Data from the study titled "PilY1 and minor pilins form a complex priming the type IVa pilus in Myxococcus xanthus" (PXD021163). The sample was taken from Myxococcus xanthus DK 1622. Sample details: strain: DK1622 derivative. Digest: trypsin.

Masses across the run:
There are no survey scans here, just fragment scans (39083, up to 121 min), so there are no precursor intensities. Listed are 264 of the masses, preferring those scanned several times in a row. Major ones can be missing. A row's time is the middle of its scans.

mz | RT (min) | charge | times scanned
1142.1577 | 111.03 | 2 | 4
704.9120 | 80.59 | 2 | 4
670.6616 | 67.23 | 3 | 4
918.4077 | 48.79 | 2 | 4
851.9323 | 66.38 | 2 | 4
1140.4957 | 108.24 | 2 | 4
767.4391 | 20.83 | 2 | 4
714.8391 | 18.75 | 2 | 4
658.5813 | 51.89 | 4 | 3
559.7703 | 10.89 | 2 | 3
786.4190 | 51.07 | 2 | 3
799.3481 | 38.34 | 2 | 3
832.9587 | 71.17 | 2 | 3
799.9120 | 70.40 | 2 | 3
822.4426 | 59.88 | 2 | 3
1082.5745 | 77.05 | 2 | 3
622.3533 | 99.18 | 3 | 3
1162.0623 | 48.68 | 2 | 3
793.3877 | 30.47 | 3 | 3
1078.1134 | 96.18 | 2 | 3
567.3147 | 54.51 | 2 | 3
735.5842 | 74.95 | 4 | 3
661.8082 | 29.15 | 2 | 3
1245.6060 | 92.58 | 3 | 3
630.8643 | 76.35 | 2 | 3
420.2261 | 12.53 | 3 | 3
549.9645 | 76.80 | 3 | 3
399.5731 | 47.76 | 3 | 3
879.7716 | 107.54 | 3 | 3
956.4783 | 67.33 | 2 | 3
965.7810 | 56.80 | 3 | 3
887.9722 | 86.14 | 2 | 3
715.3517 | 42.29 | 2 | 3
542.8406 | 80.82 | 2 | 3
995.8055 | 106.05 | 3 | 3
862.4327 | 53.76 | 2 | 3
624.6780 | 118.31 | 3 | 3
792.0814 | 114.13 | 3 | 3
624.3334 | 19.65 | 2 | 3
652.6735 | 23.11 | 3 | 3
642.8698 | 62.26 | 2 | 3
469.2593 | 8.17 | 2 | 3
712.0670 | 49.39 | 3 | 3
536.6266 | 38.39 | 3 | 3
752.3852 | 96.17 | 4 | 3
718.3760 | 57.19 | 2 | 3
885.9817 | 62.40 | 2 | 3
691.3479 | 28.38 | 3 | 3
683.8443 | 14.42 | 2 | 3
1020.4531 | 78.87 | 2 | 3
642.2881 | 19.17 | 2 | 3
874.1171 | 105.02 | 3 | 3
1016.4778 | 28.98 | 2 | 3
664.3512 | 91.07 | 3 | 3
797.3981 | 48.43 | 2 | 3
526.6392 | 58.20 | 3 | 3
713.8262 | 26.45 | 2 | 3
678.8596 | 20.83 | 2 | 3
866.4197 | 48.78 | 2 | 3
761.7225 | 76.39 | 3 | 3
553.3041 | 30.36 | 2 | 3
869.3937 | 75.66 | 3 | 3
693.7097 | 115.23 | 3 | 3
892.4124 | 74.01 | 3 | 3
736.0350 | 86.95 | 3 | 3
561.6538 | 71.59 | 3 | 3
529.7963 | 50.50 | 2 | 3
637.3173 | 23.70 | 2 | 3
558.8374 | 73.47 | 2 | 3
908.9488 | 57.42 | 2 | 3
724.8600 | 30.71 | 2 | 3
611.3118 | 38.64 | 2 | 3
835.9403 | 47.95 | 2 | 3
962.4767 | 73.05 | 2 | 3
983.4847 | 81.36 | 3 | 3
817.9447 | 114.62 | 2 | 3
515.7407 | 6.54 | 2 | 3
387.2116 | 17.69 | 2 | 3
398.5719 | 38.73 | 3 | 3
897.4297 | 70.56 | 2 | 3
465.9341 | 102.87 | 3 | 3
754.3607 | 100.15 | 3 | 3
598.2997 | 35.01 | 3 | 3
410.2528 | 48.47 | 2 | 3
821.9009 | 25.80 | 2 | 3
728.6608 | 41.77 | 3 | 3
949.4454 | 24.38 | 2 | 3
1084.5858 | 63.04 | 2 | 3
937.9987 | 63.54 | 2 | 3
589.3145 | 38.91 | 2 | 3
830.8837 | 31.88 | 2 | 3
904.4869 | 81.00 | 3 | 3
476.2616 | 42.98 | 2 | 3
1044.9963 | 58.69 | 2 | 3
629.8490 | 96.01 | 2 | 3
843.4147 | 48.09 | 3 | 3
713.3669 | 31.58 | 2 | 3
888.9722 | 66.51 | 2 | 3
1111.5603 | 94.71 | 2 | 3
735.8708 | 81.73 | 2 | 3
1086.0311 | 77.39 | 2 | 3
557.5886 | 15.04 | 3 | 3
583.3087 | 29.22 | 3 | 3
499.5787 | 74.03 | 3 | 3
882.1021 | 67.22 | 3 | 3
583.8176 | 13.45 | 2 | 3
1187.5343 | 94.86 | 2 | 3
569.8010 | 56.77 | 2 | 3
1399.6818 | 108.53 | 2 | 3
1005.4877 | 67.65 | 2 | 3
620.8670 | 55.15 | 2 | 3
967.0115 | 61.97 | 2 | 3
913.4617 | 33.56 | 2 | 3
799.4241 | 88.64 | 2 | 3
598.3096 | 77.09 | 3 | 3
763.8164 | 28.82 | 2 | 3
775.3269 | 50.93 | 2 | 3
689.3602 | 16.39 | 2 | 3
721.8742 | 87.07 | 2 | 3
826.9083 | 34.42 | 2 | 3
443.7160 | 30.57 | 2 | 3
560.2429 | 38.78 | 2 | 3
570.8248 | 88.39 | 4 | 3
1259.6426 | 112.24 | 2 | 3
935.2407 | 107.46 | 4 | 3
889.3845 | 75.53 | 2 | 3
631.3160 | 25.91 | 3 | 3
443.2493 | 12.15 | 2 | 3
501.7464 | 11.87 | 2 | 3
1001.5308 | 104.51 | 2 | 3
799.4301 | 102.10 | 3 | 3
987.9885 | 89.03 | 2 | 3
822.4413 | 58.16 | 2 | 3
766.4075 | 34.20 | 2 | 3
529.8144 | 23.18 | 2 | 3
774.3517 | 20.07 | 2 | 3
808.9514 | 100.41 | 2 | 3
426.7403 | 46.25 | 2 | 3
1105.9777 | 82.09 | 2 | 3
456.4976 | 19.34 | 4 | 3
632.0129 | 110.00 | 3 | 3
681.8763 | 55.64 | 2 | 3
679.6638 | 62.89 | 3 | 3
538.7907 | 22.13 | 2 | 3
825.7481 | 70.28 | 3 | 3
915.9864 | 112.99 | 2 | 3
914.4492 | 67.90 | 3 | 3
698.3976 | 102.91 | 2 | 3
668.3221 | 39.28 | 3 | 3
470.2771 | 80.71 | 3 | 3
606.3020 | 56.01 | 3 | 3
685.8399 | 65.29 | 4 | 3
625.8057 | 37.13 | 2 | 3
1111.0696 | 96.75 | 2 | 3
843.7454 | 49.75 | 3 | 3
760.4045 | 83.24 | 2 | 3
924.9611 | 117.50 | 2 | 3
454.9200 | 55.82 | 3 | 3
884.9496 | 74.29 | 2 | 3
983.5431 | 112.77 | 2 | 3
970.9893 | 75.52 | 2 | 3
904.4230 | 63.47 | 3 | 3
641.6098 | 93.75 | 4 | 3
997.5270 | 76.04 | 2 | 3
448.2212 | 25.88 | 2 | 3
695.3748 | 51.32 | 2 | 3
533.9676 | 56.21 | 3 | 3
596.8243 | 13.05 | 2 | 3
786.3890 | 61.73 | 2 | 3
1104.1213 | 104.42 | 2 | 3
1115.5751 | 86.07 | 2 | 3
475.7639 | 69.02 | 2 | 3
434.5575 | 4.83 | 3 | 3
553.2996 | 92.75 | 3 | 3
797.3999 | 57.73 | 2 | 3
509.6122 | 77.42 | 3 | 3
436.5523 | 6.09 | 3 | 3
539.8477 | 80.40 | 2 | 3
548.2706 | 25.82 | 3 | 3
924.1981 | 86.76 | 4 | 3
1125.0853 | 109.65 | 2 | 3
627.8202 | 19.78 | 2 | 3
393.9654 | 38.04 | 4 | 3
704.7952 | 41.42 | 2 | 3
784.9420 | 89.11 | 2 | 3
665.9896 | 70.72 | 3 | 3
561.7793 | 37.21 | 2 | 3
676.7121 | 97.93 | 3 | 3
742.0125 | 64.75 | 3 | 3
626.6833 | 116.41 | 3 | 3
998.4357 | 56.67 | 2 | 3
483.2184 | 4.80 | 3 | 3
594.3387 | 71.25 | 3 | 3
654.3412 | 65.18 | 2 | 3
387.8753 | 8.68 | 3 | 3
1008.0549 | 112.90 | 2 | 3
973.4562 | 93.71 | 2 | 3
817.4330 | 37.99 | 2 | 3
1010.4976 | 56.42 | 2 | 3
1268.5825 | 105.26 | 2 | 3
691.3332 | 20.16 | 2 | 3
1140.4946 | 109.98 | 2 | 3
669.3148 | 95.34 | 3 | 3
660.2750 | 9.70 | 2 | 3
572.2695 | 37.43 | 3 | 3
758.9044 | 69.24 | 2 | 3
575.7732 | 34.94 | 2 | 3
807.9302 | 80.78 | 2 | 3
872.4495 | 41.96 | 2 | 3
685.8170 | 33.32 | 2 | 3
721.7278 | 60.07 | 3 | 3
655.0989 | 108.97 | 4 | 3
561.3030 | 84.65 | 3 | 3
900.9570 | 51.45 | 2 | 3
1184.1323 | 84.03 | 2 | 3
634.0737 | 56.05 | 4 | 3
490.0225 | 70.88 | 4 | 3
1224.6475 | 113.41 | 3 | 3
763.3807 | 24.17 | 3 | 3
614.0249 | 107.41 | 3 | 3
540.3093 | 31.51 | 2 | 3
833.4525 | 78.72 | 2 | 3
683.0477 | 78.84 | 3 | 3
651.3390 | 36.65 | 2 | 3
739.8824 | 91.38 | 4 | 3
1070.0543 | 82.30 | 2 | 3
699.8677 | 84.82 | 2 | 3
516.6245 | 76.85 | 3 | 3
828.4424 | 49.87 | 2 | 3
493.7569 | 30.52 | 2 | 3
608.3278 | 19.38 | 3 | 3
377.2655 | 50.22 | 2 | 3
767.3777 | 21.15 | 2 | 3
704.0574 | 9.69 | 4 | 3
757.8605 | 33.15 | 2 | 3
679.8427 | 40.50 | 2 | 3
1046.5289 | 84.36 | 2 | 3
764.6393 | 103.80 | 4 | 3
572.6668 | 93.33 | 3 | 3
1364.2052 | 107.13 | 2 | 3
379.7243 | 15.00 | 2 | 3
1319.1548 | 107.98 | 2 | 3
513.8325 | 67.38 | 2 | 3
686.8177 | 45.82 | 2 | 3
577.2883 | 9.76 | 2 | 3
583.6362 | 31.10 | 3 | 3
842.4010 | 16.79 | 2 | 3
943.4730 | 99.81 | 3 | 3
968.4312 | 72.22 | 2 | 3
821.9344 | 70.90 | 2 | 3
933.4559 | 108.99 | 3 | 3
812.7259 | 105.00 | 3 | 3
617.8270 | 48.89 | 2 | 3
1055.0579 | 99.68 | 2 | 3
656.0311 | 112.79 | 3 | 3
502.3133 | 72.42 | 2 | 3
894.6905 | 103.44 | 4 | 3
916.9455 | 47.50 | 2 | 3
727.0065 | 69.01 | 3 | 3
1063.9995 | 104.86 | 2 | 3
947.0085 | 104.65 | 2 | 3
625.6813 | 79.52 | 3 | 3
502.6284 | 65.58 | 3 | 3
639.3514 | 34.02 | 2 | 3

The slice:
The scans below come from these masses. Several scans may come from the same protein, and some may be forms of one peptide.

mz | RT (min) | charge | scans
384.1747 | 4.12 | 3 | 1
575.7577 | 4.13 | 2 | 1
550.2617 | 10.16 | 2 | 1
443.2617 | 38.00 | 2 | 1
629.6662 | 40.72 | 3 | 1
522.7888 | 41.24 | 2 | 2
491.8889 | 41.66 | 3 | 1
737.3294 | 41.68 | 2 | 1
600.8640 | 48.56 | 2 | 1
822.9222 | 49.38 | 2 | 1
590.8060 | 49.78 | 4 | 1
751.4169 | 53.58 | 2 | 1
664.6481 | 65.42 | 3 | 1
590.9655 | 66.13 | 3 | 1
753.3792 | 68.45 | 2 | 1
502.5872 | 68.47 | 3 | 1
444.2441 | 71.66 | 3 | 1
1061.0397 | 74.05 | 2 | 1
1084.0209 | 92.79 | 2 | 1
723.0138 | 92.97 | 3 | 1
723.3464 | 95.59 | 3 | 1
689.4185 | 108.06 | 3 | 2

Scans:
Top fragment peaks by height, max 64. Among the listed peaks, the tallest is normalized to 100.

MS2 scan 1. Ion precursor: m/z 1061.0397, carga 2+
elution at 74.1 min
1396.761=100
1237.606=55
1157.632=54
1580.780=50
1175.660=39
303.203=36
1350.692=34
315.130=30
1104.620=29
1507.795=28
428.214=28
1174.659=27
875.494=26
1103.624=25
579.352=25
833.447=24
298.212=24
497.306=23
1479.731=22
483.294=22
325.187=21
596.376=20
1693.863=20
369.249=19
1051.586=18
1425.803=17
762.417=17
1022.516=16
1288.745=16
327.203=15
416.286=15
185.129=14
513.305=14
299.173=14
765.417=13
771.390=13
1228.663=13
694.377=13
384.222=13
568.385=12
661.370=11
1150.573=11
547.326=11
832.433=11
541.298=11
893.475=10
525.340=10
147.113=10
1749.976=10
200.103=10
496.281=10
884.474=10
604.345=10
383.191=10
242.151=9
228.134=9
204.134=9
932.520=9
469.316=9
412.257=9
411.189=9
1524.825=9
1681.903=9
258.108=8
Annotation: -
Possible peptides: unknown

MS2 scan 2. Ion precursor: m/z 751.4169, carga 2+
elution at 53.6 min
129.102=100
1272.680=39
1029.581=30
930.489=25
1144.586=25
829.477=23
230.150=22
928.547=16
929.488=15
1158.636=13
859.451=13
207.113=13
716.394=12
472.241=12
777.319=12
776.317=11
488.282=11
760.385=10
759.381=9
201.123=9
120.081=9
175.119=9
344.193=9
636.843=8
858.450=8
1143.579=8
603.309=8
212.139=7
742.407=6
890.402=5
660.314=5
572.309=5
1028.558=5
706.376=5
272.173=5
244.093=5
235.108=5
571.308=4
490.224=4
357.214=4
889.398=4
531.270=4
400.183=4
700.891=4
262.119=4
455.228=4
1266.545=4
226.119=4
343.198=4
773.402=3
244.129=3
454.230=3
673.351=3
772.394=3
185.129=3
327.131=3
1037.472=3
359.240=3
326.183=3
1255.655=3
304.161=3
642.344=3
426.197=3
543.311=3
Annotation: 175.119 y_1 +R; 359.240 y_3 +IA; 488.282 y_4 +E; 603.309 y_5 +D; 716.394 y_6 +L; 829.477 y_7 +I; 928.547 y_8 +V; 1158.636 y_10 +ET; 1272.680 y_11 +N; 636.843 y_11^2; 700.891 y_12^2 +K; 230.150 b_2 +TK; 344.193 b_3 +N; 673.351 b_6 +ETV; 1143.579 b_10; 571.308 y_10-NH3^2; 1255.655 y_11-NH3; 212.139 b_2-H2O; 326.183 b_3-H2O; 455.228 b_4-H2O; 742.407 parent-H2O^2
Possible peptides:
1. TKNETVILDEIAR [99%]
Another precursor seems to contribute: DLKDVAVVEQMPR (2+), giving 272.173 y_2; 357.214 b_3; 472.241 b_4; 531.270 y_4; 642.344 b_6; 660.314 y_5; 759.381 y_6; 858.450 y_7; 929.488 y_8; 1028.558 y_9

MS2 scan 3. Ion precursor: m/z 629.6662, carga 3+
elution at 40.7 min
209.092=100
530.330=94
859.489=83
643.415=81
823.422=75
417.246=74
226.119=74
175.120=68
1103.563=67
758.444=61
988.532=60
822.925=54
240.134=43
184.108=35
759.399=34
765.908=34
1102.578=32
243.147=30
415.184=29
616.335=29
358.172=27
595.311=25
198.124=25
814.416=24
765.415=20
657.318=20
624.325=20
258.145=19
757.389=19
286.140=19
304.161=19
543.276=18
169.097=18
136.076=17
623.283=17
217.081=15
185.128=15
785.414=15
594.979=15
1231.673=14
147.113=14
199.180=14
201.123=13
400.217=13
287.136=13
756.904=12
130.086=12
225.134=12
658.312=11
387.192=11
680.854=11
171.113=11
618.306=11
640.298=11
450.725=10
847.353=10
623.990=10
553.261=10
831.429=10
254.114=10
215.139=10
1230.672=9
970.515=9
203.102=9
Annotation: 175.120 y_1 +R; 304.161 y_2 +E; 417.246 y_3 +L; 530.330 y_4 +I; 643.415 y_5 +I; 758.444 y_6 +D; 859.489 y_7 +T; 988.532 y_8 +E; 1102.578 y_9 +N; 1230.672 y_10 +K; 765.415 y_13^2 +GLE; 822.925 y_14^2 +D; 243.147 b_2 +NK; 358.172 b_3 +D; 657.318 b_6 +GLE; 785.414 b_7 +K; 287.136 y_2-NH3; 400.217 y_3-NH3; 970.515 y_8-H2O; 543.276 y_9-NH3^2; 756.904 y_13-NH3^2; 814.416 y_14-NH3^2; 225.134 b_2-H2O; 226.119 b_2-NH3; 640.298 b_6-NH3; 623.990 parent-NH3^3; 171.113 internal GL; 217.081 internal TD; 240.134 internal EK-H2O; 258.145 internal EK; 286.140 internal DGL; 415.184 internal DGLE; 624.325 parent-NH3^3 iso1; 823.422 y_14^2 iso1
Possible peptides:
1. NKDGLEKNETDIILER [99%]

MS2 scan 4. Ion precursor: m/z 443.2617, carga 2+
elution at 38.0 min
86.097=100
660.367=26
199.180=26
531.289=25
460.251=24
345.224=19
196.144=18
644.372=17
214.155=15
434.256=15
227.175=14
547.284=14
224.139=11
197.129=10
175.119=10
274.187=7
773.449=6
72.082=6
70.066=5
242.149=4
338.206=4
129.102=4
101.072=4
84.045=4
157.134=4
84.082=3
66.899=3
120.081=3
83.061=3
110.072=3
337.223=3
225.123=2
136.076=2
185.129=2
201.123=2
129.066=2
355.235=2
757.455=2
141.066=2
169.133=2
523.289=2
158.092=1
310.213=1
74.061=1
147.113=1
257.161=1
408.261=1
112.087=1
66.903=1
Annotation: 175.119 y_1 +R; 345.224 y_3 +GL; 460.251 y_4 +N(+0.98); 531.289 y_5 +A; 644.372 y_6 +L; 757.455 y_7 +L; 242.149 b_2 +QL; 355.235 b_3 +L; 158.092 y_1-NH3; 224.139 b_2-H2O; 225.123 b_2-NH3; 337.223 b_3-H2O; 338.206 b_3-NH3; 408.261 b_4-H2O; 523.289 b_5-H2O; 101.072 a_1; 214.155 a_2; 434.256 parent-H2O^2; 157.134 internal LA-CO; 185.129 internal LA; 199.180 internal LL-CO; 227.175 internal LL; 84.045 imm. Q-NH3; 86.097 imm. L/I; 112.087 imm. R-NH3
Possible peptides:
1. QLLAN(+0.98)GLR [99%]

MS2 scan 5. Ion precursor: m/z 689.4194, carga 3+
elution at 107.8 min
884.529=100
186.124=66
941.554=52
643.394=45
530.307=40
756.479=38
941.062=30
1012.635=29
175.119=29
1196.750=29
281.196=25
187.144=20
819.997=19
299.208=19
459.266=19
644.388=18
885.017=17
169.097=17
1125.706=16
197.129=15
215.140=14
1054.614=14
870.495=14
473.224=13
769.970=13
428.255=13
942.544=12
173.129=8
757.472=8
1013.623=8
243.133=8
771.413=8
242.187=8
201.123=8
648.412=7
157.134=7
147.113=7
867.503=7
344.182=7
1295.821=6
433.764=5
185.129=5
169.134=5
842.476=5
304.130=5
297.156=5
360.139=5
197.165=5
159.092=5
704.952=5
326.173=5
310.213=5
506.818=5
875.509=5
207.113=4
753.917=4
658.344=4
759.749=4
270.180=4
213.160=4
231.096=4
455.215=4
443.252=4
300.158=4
Annotation: 175.119 y_1 +R; 459.266 y_4 +NGL; 530.307 y_5 +A; 643.394 y_6 +L; 756.479 y_7 +L; 884.529 y_8 +Q; 1012.635 y_9 +K; 506.818 y_9^2; 1125.706 y_10 +L; 1196.750 y_11 +A; 1295.821 y_12 +V; 648.412 y_12^2; 704.952 y_13^2 +L; 819.997 y_15^2 +TE; 941.062 y_17^2 +LE; 186.124 b_2 +GK; 299.208 b_3 +L; 428.255 b_4 +E; 658.344 b_6 +TE; 771.413 b_7 +L; 870.495 b_8 +V; 1054.614 b_10 +AL; 867.503 y_8-NH3; 875.509 y_16-H2O^2; 169.097 b_2-NH3; 281.196 b_3-H2O; 157.134 internal AL-CO; 185.129 internal AL; 213.160 internal LV; 215.140 internal LE-CO; 231.096 internal ET; 242.187 internal KL; 243.133 internal LE; 326.173 internal LET-H2O; 344.182 internal LET; 360.139 internal ETE; 443.252 internal TELV; 473.224 internal LETE
Possible peptides:
1. GKLETELVALKQLLANGLR [99%]

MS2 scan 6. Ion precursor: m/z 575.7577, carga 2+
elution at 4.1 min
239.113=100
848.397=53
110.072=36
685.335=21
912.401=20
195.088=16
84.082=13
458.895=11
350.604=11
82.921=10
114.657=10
Annotation: 912.401 y_7; 239.113 b_2 +TH; 685.335 y_6-CH4SO; 848.397 y_7-CH4SO; 110.072 imm. H
Possible peptides:
1. THYGM(+15.99)QQNR [60%]
2. other [40%]

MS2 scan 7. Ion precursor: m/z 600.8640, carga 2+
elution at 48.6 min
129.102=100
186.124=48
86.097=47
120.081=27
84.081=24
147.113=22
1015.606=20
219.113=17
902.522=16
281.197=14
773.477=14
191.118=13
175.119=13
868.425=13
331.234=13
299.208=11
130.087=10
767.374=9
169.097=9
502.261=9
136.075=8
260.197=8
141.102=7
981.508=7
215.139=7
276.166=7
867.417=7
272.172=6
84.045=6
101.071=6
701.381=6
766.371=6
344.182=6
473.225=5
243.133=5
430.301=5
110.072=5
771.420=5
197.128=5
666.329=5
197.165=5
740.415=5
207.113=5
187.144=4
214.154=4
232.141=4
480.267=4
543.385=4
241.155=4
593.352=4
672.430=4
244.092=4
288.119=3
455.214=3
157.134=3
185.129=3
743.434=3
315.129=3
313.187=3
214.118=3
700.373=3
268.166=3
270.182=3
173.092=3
Compared with scan 5, this peptide measures about 865.52 Da lighter. Recurring here: scan 5's b_2, b_3 and b_7. Shifted by that mass: that scan's y_9 to 147.113 (y_1 here), y_11 to 331.234 (y_3 here), y_12 to 430.301 (y_4 here).
Annotation: 147.113 y_1 +K; 260.197 y_2 +L; 331.234 y_3 +A; 430.301 y_4 +V; 543.385 y_5 +L; 672.430 y_6 +E; 773.477 y_7 +T; 902.522 y_8 +E; 1015.606 y_9 +L; 186.124 b_2 +GK; 299.208 b_3 +L; 771.420 b_7; 129.102 y_1-H2O; 130.087 y_1-NH3; 169.097 b_2-NH3; 281.197 b_3-H2O; 743.434 a_7; 344.182 internal LET; 473.225 internal LETE; 84.045 imm. E-H2O; 84.081 imm. K-NH3; 86.097 imm. L/I
Possible peptides:
1. GKLETELVALK [99%]

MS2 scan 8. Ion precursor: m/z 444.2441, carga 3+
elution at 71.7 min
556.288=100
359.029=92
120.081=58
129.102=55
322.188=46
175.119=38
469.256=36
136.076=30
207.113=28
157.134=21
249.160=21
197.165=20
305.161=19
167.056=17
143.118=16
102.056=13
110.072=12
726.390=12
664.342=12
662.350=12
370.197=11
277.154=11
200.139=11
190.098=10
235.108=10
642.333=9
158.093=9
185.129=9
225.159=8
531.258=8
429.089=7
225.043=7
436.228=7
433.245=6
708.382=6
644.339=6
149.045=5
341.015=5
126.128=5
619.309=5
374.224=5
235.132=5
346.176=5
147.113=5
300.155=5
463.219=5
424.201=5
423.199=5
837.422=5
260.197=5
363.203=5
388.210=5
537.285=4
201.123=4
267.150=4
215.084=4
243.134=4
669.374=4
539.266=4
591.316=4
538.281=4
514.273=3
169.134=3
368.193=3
Annotation: 175.119 y_1 +R; 322.188 y_2 +F; 469.256 y_3 +F; 235.132 y_3^2; 556.288 y_4 +S; 669.374 y_5 +L; 726.390 y_6 +G; 200.139 b_2 +AK; 363.203 b_3 +Y; 662.350 b_6 +LEG; 158.093 y_1-NH3; 305.161 y_2-NH3; 538.281 y_4-H2O; 539.266 y_4-NH3; 708.382 y_6-H2O; 837.422 y_7-H2O; 346.176 b_3-NH3; 644.339 b_6-H2O; 201.123 internal LS; 207.113 internal SF-CO; 235.108 internal SF; 243.134 internal LE; 249.160 internal YL-CO; 277.154 internal YL; 300.155 internal LEG; 463.219 internal YLEG; 102.056 imm. E; 120.081 imm. F; 136.076 imm. Y
Possible peptides:
1. AKYLEGLSFFR [98%]

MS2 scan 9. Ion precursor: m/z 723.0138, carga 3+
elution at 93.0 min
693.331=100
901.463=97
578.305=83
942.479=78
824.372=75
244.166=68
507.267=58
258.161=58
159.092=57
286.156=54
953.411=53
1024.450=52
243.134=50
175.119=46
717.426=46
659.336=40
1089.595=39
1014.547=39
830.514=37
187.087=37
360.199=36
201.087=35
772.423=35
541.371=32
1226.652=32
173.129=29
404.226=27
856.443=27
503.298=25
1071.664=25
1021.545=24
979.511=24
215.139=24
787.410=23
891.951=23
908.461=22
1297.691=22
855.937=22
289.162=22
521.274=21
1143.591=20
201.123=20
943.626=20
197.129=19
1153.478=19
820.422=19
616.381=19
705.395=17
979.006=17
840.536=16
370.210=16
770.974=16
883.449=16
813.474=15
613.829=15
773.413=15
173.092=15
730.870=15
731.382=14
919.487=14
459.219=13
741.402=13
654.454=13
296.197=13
Annotation: 175.119 y_1 +R; 289.162 y_2 +N; 360.199 y_3 +A; 507.267 y_4 +F; 578.305 y_5 +A; 693.331 y_6 +D; 824.372 y_7 +M; 953.411 y_8 +E; 1024.450 y_9 +A; 459.219 b_4; 659.336 b_6 +SI; 772.423 b_7 +L; 901.463 b_8 +E; 1014.547 b_9 +L; 1143.591 b_10 +E; 883.449 b_8-H2O
Possible peptides:
1. KTNDSILELEAEMDAFANR [99%]
Another precursor seems to contribute: VWTGEDALAHGLVDALGGYPK (3+), giving 244.166 y_2; 286.156 b_2; 521.274 y_5; 705.395 y_7; 820.422 y_8; 919.487 y_9; 1089.595 y_11; 1226.652 y_12; 1297.691 y_13

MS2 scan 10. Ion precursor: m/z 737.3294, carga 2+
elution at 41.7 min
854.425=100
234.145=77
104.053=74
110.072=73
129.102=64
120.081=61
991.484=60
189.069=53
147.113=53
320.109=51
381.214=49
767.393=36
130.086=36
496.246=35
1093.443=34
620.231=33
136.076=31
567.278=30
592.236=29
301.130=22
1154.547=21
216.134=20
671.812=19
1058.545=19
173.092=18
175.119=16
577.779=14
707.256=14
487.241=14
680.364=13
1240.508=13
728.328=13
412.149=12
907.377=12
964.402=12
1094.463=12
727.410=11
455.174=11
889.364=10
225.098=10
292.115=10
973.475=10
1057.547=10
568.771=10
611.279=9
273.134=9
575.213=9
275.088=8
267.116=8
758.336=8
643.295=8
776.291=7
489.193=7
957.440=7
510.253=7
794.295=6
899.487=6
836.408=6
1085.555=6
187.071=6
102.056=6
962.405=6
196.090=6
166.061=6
Annotation: 147.113 y_1 +K; 234.145 y_2 +S; 381.214 y_3 +F; 510.253 y_4 +E; 567.278 y_5 +G; 680.364 y_6 +L; 767.393 y_7 +S; 854.425 y_8 +S; 991.484 y_9 +H; 496.246 y_9^2; 1154.547 y_10 +Y; 577.779 y_10^2; 643.295 y_11^2 +M; 671.812 y_12^2 +G; 189.069 b_2 +MG; 320.109 b_3 +M; 620.231 b_5 +YH; 794.295 b_7 +SS; 907.377 b_8 +L; 964.402 b_9 +G; 1093.443 b_10 +E; 1240.508 b_11 +F; 129.102 y_1-H2O; 130.086 y_1-NH3; 216.134 y_2-H2O; 836.408 y_8-H2O; 973.475 y_9-H2O; 487.241 y_9-H2O^2; 568.771 y_10-H2O^2; 776.291 b_7-H2O; 889.364 b_8-H2O; 292.115 a_3; 592.236 a_5; 728.328 parent-H2O^2; 187.071 internal GE; 225.098 internal HS; 273.134 internal YH-CO; 301.130 internal YH; 489.193 internal GMYH; 102.056 imm. E; 104.053 imm. M; 110.072 imm. H; 120.081 imm. F; 136.076 imm. Y
Possible peptides:
1. MGMYHSSLGEFSK [99%]

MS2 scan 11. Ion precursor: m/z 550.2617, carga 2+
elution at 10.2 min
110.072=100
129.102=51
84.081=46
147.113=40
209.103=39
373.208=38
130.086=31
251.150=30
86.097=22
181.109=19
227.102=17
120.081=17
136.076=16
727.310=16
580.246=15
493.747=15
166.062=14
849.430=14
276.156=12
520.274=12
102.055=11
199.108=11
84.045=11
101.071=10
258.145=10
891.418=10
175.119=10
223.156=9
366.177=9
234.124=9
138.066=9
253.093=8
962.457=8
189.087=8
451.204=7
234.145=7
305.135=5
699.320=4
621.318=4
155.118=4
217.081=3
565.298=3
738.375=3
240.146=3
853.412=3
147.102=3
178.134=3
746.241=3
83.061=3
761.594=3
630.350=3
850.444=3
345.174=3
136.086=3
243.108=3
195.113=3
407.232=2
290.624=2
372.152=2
Annotation: 147.113 y_1 +K; 276.156 y_2 +E; 373.208 y_3 +P; 520.274 y_4 +F; 891.418 y_7 +NQE; 962.457 y_8 +A; 209.103 b_2 +HA; 451.204 b_4 +NQ; 580.246 b_5 +E; 290.624 b_5^2; 727.310 b_6 +F; 129.102 y_1-H2O; 130.086 y_1-NH3; 258.145 y_2-H2O; 305.135 b_3-H2O; 181.109 a_2; 699.320 a_6; 199.108 internal PE-CO; 227.102 internal PE; 243.108 internal NQ; 372.152 internal NQE; 84.045 imm. E-H2O; 84.081 imm. K-NH3; 101.071 imm. Q; 102.055 imm. E; 110.072 imm. H; 120.081 imm. F
Possible peptides:
1. HANQEFPEK [99%]
Another precursor seems to contribute: LHDLASTQSK (2+), giving 234.145 y_2; 251.150 b_2; 366.177 b_3; 621.318 y_6; 738.375 b_7; 849.430 y_8

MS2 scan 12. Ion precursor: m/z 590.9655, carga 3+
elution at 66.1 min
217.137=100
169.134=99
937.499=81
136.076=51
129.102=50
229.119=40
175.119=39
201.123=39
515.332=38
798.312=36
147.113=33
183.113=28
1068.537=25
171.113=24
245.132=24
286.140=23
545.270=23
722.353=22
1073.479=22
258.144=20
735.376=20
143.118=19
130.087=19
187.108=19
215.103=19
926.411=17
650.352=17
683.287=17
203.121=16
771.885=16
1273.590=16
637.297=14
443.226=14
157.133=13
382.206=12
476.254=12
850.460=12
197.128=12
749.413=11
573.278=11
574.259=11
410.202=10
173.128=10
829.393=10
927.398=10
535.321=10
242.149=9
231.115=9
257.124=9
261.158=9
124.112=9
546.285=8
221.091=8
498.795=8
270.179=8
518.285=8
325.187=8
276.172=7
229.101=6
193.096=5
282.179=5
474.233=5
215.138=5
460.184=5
Annotation: 147.113 y_1 +K; 683.287 y_5; 798.312 y_6 +N(+0.98); 926.411 y_7 +K; 1073.479 y_8 +F; 1273.590 y_10 +SL; 637.297 y_10^2; 722.353 y_12^2 +AV; 771.885 y_13^2 +V; 829.393 y_14^2 +D; 229.119 b_2 +LD; 129.102 y_1-H2O; 130.087 y_1-NH3; 258.144 y_2-H2O; 201.123 a_2; 270.179 internal VAV; 286.140 internal DVA; 136.076 imm. Y
Possible peptides:
1. LDVAVSLFKN(+0.98)DEYEK [99%]

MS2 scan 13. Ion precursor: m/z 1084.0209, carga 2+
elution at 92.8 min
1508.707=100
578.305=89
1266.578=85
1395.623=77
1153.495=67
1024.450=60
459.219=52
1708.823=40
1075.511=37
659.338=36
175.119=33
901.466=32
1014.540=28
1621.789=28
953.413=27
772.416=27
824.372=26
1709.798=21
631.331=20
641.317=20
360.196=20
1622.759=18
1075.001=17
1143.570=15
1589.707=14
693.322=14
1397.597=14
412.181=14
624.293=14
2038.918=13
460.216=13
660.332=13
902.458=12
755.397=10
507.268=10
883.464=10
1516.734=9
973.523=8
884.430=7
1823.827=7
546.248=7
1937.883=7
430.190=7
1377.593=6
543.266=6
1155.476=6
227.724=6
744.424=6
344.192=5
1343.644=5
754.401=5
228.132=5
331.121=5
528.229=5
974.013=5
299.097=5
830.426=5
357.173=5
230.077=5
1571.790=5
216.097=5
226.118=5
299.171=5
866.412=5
Same neutral mass as scan 9, in a different charge state and at about the same time. The peaks in common include that scan's y_1, y_3, y_4, y_5, y_6, y_7, y_8 and y_9.
Annotation: 175.119 y_1 +R; 360.196 y_3 +AN; 507.268 y_4 +F; 578.305 y_5 +A; 693.322 y_6 +D; 824.372 y_7 +M; 953.413 y_8 +E; 1024.450 y_9 +A; 1153.495 y_10 +E; 1266.578 y_11 +L; 1395.623 y_12 +E; 1508.707 y_13 +L; 1621.789 y_14 +I; 1708.823 y_15 +S; 1823.827 y_16 +D; 1937.883 y_17 +N; 2038.918 y_18 +T; 344.192 b_3 +KTN; 459.219 b_4 +D; 546.248 b_5 +S; 659.338 b_6 +I; 772.416 b_7 +L; 901.466 b_8 +E; 1014.540 b_9 +L; 1143.570 b_10 +E; 1343.644 b_12 +AE; 1589.707 b_14 +MD; 1377.593 y_12-H2O; 641.317 b_6-H2O; 754.401 b_7-H2O; 755.397 b_7-NH3; 883.464 b_8-H2O; 884.430 b_8-NH3; 744.424 a_7; 1075.001 parent-H2O^2; 1075.511 parent-NH3^2; 216.097 internal TN; 230.077 internal ND; 331.121 internal TND; 430.190 internal NDSI
Possible peptides:
1. KTNDSILELEAEMDAFANR [99%]

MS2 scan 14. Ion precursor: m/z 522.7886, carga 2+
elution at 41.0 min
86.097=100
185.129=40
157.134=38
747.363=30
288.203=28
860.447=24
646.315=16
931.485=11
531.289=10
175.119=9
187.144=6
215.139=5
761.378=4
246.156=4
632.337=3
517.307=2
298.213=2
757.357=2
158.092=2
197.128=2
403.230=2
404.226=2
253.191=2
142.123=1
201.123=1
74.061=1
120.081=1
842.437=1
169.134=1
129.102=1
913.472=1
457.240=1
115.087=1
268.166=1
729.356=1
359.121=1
Annotation: 175.119 y_1 +R; 288.203 y_2 +L; 403.230 y_3 +D; 531.289 y_4 +Q; 646.315 y_5 +D; 747.363 y_6 +T; 860.447 y_7 +L; 931.485 y_8 +A; 185.129 b_2 +LA; 298.213 b_3 +L; 158.092 y_1-NH3; 729.356 y_6-H2O; 842.437 y_7-H2O; 913.472 y_8-H2O; 457.240 y_8-H2O^2; 157.134 a_2; 187.144 internal LT-CO; 197.128 internal LT-H2O; 215.139 internal LT; 359.121 internal DQD; 74.061 imm. T; 86.097 imm. L/I
Possible peptides:
1. LALTDQDLR [99%]
Another precursor seems to contribute: ALVEDITAGR (2+), giving 404.226 y_4; 517.307 y_5; 632.337 y_6; 761.378 y_7

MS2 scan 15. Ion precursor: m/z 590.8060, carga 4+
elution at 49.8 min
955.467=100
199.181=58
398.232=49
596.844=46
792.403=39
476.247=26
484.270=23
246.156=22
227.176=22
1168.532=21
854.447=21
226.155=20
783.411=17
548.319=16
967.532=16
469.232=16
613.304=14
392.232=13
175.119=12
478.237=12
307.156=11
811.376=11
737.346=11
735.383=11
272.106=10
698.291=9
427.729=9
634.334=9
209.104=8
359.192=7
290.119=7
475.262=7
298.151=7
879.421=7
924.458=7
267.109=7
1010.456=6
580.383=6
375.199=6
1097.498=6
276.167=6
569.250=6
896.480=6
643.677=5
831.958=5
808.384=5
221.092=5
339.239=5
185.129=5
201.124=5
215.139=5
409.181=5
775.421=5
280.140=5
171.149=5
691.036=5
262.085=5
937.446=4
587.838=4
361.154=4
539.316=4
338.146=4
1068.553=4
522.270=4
Annotation: 175.119 y_1 +R; 246.156 y_2 +A; 375.199 y_3 +E; 476.247 y_4 +T; 613.304 y_5 +H; 307.156 y_5^2; 783.411 y_7 +GL; 854.447 y_8 +A; 427.729 y_8^2; 967.532 y_9 +L; 484.270 y_9^2; 548.319 y_10^2 +K; 596.844 y_11^2 +P; 398.232 y_11^3; 775.421 y_14^2 +LED; 831.958 y_15^2 +L; 896.480 y_16^2 +E; 643.677 y_17^3 +H; 691.036 y_19^3 +AA; 290.119 b_3 +ASM; 361.154 b_4 +A; 569.250 b_6 +AH; 698.291 b_7 +E; 811.376 b_8 +L; 924.458 b_9 +L; 1168.532 b_11 +ED; 298.151 y_5-H2O^2; 475.262 y_9-H2O^2; 539.316 y_10-H2O^2; 587.838 y_11-H2O^2; 272.106 b_3-H2O; 185.129 internal LA; 209.104 internal AH; 226.155 internal PK; 267.109 internal HE; 280.140 internal AAH; 338.146 internal AHE; 339.239 internal PKL; 409.181 internal AAHE; 580.383 internal PKLAGL
Possible peptides:
1. ASMAAHELLEDPKLAGLHTEAR [99%]
Another precursor seems to contribute: LIYGTC(+57.02)SVLR (2+), giving 227.176 b_2; 634.334 y_5; 735.383 y_6; 792.403 y_7; 955.467 y_8; 1068.553 y_9

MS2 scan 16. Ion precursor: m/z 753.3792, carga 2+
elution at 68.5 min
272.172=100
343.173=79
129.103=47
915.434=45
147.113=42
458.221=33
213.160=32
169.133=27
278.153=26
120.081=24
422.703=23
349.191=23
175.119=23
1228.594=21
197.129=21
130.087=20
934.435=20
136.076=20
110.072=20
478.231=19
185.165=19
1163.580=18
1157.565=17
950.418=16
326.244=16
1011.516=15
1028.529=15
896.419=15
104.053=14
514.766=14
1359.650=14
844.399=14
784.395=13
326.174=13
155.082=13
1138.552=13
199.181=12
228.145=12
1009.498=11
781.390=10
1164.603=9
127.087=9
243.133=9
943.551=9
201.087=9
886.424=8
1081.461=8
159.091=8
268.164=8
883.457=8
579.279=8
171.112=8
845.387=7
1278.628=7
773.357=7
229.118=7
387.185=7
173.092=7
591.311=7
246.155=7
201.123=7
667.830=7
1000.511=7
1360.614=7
Annotation: 147.113 y_1 +K; 278.153 y_2 +M; 349.191 y_3 +A; 478.231 y_4 +E; 591.311 y_5 +I; 1163.580 y_11; 228.145 b_2 +RA; 343.173 b_3 +N(+0.98); 773.357 b_7; 387.185 b_7^2; 844.399 b_8 +A; 422.703 b_8^2; 915.434 b_9 +A; 458.221 b_9^2; 1028.529 b_10 +I; 514.766 b_10^2; 1157.565 b_11 +E; 579.279 b_11^2; 1228.594 b_12 +A; 1359.650 b_13 +M; 129.103 y_1-H2O; 130.087 y_1-NH3; 173.092 internal EA-CO; 201.087 internal EA; 243.133 internal IE; 104.053 imm. M
Possible peptides:
1. RAN(+0.98)GEMLAAIEAMK [99%]

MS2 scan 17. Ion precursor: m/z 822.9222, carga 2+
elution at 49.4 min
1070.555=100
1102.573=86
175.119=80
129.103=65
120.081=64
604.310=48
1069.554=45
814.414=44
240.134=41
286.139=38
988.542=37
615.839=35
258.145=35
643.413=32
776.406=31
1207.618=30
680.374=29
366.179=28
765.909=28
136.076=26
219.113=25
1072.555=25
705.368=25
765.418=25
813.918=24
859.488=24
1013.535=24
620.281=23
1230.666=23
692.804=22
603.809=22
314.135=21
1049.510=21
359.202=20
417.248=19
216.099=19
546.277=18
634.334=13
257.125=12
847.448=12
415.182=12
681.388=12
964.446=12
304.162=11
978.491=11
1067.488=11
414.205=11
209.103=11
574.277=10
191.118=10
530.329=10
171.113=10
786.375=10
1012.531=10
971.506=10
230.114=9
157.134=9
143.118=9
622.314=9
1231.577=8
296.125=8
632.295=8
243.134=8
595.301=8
Against scan 3, the neutral mass is about 242.15 Da lighter. Recurring here: that scan's y_3, y_4, y_5, y_7, y_8, y_9, y_10 and y_13^2. Shifted by that mass: scan 3's b_6 to 415.182 (b_4 here).
Annotation: 175.119 y_1 +R; 304.162 y_2 +E; 417.248 y_3 +L; 530.329 y_4 +I; 643.413 y_5 +I; 859.488 y_7 +TD; 988.542 y_8 +E; 1102.573 y_9 +N; 1230.666 y_10 +K; 615.839 y_10^2; 765.418 y_13^2 +GLE; 286.139 b_3 +DGL; 415.182 b_4 +E; 971.506 y_8-NH3; 258.145 a_3; 813.918 parent-H2O^2; 814.414 parent-NH3^2
Possible peptides:
1. DGLEKNETDIILER [99%]

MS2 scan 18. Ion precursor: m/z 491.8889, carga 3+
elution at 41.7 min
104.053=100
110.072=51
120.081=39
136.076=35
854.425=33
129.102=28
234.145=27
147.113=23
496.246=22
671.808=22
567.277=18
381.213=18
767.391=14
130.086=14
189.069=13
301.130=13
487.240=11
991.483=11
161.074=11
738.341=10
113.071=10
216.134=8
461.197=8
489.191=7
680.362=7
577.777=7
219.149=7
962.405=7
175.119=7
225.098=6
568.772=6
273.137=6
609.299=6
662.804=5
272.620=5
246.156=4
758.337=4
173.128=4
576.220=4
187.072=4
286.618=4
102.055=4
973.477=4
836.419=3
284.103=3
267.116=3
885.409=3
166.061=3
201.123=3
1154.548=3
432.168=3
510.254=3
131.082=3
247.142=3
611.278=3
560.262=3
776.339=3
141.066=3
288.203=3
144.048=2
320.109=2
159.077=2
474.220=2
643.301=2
The same neutral mass as scan 10, in a different charge state and at about the same time. The peaks in common include scan 10's y_7, y_8, y_9, y_9^2, y_10, y_10^2, y_11^2 and y_12^2.
Annotation: 147.113 y_1 +K; 234.145 y_2 +S; 381.213 y_3 +F; 510.254 y_4 +E; 567.277 y_5 +G; 680.362 y_6 +L; 767.391 y_7 +S; 854.425 y_8 +S; 991.483 y_9 +H; 496.246 y_9^2; 1154.548 y_10 +Y; 577.777 y_10^2; 643.301 y_11^2 +M; 671.808 y_12^2 +G; 189.069 b_2 +MG; 320.109 b_3 +M; 129.102 y_1-H2O; 130.086 y_1-NH3; 216.134 y_2-H2O; 836.419 y_8-H2O; 973.477 y_9-H2O; 487.240 y_9-H2O^2; 568.772 y_10-H2O^2; 662.804 y_12-H2O^2; 161.074 a_2; 159.077 internal GE-CO; 173.128 internal SL-CO; 187.072 internal GE; 201.123 internal SL; 225.098 internal HS; 273.137 internal YH-CO; 301.130 internal YH; 432.168 internal MYH; 489.191 internal GMYH; 102.055 imm. E; 104.053 imm. M; 110.072 imm. H; 120.081 imm. F; 136.076 imm. Y
Possible peptides:
1. MGMYHSSLGEFSK [99%]

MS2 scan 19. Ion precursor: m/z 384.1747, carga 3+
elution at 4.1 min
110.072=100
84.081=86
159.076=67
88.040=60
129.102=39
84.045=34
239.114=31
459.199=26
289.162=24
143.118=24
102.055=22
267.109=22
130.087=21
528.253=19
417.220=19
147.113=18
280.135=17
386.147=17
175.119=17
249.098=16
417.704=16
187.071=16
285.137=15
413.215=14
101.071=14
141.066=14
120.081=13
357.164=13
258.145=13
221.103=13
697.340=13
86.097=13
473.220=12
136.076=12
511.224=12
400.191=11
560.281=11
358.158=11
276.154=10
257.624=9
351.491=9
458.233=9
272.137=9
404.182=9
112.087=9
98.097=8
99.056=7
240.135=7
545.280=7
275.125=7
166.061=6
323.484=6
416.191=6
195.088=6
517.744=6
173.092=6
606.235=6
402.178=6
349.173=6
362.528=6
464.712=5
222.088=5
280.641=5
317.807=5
Annotation: 175.119 y_1 +R; 289.162 y_2 +N; 417.220 y_3 +Q; 545.280 y_4 +Q; 239.114 b_2 +TH; 402.178 b_3 +Y; 459.199 b_4 +G; 606.235 b_5 +M(+15.99); 272.137 y_2-NH3; 400.191 y_3-NH3; 528.253 y_4-NH3; 221.103 b_2-H2O; 84.045 imm. Q-NH3; 101.071 imm. Q; 110.072 imm. H; 112.087 imm. R-NH3; 136.076 imm. Y
Possible peptides:
1. THYGM(+15.99)QQNR [99%]

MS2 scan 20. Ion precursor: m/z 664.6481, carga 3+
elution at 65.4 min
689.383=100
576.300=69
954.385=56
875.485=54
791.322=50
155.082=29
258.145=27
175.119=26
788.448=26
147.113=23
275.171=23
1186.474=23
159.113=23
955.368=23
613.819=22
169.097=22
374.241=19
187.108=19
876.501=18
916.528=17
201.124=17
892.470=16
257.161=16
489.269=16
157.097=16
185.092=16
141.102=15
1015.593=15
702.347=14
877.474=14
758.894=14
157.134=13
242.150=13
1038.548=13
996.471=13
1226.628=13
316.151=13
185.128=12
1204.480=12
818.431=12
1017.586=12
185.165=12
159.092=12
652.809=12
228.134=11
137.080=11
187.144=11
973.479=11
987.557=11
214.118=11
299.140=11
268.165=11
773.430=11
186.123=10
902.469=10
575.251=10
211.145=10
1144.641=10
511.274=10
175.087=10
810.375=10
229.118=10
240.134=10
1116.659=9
Annotation: 147.113 y_1 +K; 275.171 y_2 +Q; 374.241 y_3 +V; 489.269 y_4 +D; 576.300 y_5 +S; 689.383 y_6 +L; 788.448 y_7 +V; 875.485 y_8 +S; 1038.548 y_9 +Y; 575.251 b_5; 791.322 b_7 +SE; 954.385 b_8 +Y; 1204.480 b_10 +YS; 257.161 y_2-H2O; 258.145 y_2-NH3; 1186.474 b_10-H2O; 996.471 parent^2; 159.113 internal SV-CO; 169.097 internal SV-H2O; 187.108 internal SV; 201.124 internal LS; 228.134 internal VQ; 316.151 internal LSD
Possible peptides:
1. KN(+0.98)MEASEYYSVLSDVQK [95%]

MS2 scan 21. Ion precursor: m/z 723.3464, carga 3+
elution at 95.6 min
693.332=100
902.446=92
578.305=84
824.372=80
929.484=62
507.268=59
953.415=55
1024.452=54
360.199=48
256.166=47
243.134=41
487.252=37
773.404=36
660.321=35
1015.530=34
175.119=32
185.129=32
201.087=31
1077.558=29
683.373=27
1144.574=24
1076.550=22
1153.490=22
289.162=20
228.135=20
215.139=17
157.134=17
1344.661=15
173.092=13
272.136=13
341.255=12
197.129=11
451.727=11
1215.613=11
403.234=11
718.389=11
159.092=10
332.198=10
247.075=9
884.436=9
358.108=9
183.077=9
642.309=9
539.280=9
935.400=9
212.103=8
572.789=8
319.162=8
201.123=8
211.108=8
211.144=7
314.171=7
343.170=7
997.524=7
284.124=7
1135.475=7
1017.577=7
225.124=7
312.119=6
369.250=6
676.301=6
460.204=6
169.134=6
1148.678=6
Compared with scan 13, this peptide measures about 0.99 Da heavier. Shared peaks include that scan's y_3, y_4, y_5, y_6, y_7, y_8, y_9 and y_10. Moved by the same mass: that scan's b_4 to 460.204, b_6 to 660.321, b_7 to 773.404, b_8 to 902.446, b_9 to 1015.530.
Annotation: 175.119 y_1 +R; 289.162 y_2 +N; 360.199 y_3 +A; 507.268 y_4 +F; 578.305 y_5 +A; 693.332 y_6 +D; 824.372 y_7 +M; 953.415 y_8 +E; 1024.452 y_9 +A; 1153.490 y_10 +E; 173.092 b_3^2 +KTN(+0.98); 460.204 b_4 +D; 660.321 b_6 +SI; 773.404 b_7 +L; 902.446 b_8 +E; 451.727 b_8^2; 1015.530 b_9 +L; 1144.574 b_10 +E; 572.789 b_10^2; 1215.613 b_11 +A; 1344.661 b_12 +E; 272.136 y_2-NH3; 343.170 y_3-NH3; 676.301 y_6-NH3; 935.400 y_8-H2O; 1135.475 y_10-H2O; 642.309 b_6-H2O; 884.436 b_8-H2O; 997.524 b_9-H2O; 183.077 internal EA-H2O; 201.087 internal EA; 201.123 internal SI; 215.139 internal LE-CO; 225.124 internal LE-H2O; 243.134 internal LE; 247.075 internal MD; 314.171 internal LEA
Possible peptides:
1. KTN(+0.98)DSILELEAEMDAFANR [95%]

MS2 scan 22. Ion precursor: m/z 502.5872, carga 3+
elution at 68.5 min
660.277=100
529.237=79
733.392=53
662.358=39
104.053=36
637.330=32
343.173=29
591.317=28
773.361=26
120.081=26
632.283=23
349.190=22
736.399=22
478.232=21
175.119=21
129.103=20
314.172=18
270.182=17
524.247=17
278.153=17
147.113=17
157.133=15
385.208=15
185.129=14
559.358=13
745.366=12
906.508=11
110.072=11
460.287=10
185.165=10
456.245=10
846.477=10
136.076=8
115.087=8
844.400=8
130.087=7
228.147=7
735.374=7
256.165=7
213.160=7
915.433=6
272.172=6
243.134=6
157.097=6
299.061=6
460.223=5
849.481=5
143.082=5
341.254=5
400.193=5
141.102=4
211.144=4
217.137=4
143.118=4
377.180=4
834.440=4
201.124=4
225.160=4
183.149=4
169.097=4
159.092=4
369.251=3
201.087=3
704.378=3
Same neutral mass as scan 16, in a different charge state and at about the same time. Shared peaks include scan 16's b_7, b_8, b_9, y_1, y_2, y_3, y_4 and y_5.
Annotation: 147.113 y_1 +K; 278.153 y_2 +M; 349.190 y_3 +A; 478.232 y_4 +E; 591.317 y_5 +I; 662.358 y_6 +A; 733.392 y_7 +A; 846.477 y_8 +L; 228.147 b_2 +RA; 343.173 b_3 +N(+0.98); 400.193 b_4 +G; 529.237 b_5 +E; 660.277 b_6 +M; 773.361 b_7 +L; 844.400 b_8 +A; 915.433 b_9 +A; 129.103 y_1-H2O; 130.087 y_1-NH3; 460.223 y_4-H2O; 632.283 a_6; 745.366 a_7; 115.087 internal AA-CO; 143.082 internal AA; 157.133 internal LA-CO; 185.129 internal LA; 201.087 internal EA; 243.134 internal IE; 256.165 internal LAA; 314.172 internal AIE; 369.251 internal LAAI; 385.208 internal AAIE; 104.053 imm. M
Possible peptides:
1. RAN(+0.98)GEMLAAIEAMK [99%]

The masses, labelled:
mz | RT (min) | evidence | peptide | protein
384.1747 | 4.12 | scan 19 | THYGM(+15.99)QQNR | Tetratricopeptide repeat protein (Q1D9B3)
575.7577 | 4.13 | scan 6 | THYGM(+15.99)QQNR (uncertain) | Tetratricopeptide repeat protein (Q1D9B3), if the peptide is right
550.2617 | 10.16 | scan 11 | HANQEFPEK | Tetratricopeptide repeat protein (Q1D9B3)
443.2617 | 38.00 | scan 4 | QLLAN(+0.98)GLR | Tetratricopeptide repeat protein (Q1D9B3)
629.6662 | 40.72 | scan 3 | NKDGLEKNETDIILER | Tetratricopeptide repeat protein (Q1D9B3)
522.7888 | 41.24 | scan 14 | LALTDQDLR | Tetratricopeptide repeat protein (Q1D9B3)
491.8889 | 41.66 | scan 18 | MGMYHSSLGEFSK | Tetratricopeptide repeat protein (Q1D9B3)
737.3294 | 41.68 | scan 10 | MGMYHSSLGEFSK | Tetratricopeptide repeat protein (Q1D9B3)
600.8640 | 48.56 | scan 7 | GKLETELVALK | Tetratricopeptide repeat protein (Q1D9B3)
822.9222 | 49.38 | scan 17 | DGLEKNETDIILER | Tetratricopeptide repeat protein (Q1D9B3)
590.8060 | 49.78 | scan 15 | ASMAAHELLEDPKLAGLHTEAR | Tetratricopeptide repeat protein (Q1D9B3)
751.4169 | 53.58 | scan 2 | TKNETVILDEIAR | Tetratricopeptide repeat protein (Q1D9B3)
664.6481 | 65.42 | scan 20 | KN(+0.98)MEASEYYSVLSDVQK | Tetratricopeptide repeat protein (Q1D9B3)
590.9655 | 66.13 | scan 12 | LDVAVSLFKN(+0.98)DEYEK | Tetratricopeptide repeat protein (Q1D9B3)
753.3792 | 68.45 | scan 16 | RAN(+0.98)GEMLAAIEAMK | Tetratricopeptide repeat protein (Q1D9B3)
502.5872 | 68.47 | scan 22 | RAN(+0.98)GEMLAAIEAMK | Tetratricopeptide repeat protein (Q1D9B3)
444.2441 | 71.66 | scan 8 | AKYLEGLSFFR | Tetratricopeptide repeat protein (Q1D9B3)
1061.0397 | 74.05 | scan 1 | unlabelled | -
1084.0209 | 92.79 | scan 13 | KTNDSILELEAEMDAFANR | Tetratricopeptide repeat protein (Q1D9B3)
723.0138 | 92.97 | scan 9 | KTNDSILELEAEMDAFANR | Tetratricopeptide repeat protein (Q1D9B3)
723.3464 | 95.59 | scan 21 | KTN(+0.98)DSILELEAEMDAFANR | Tetratricopeptide repeat protein (Q1D9B3)
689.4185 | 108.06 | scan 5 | GKLETELVALKQLLANGLR | Tetratricopeptide repeat protein (Q1D9B3)

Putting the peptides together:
- Scans 2, 3, 4, 5, 7, 8, 9, 10, 11, 12, 13, 14, 15, 16, 17, 18, 19, 20, 21 and 22: 16 peptides of Tetratricopeptide repeat protein (MXAN_2541, Q1D9B3). These scans cover residues 146-182, 192-204, 229-250, 303-313, 325-338, 372-380, 477-493, 495-510, 514-541 and 575-593 of its 673 residues. Scan 6 may belong here too.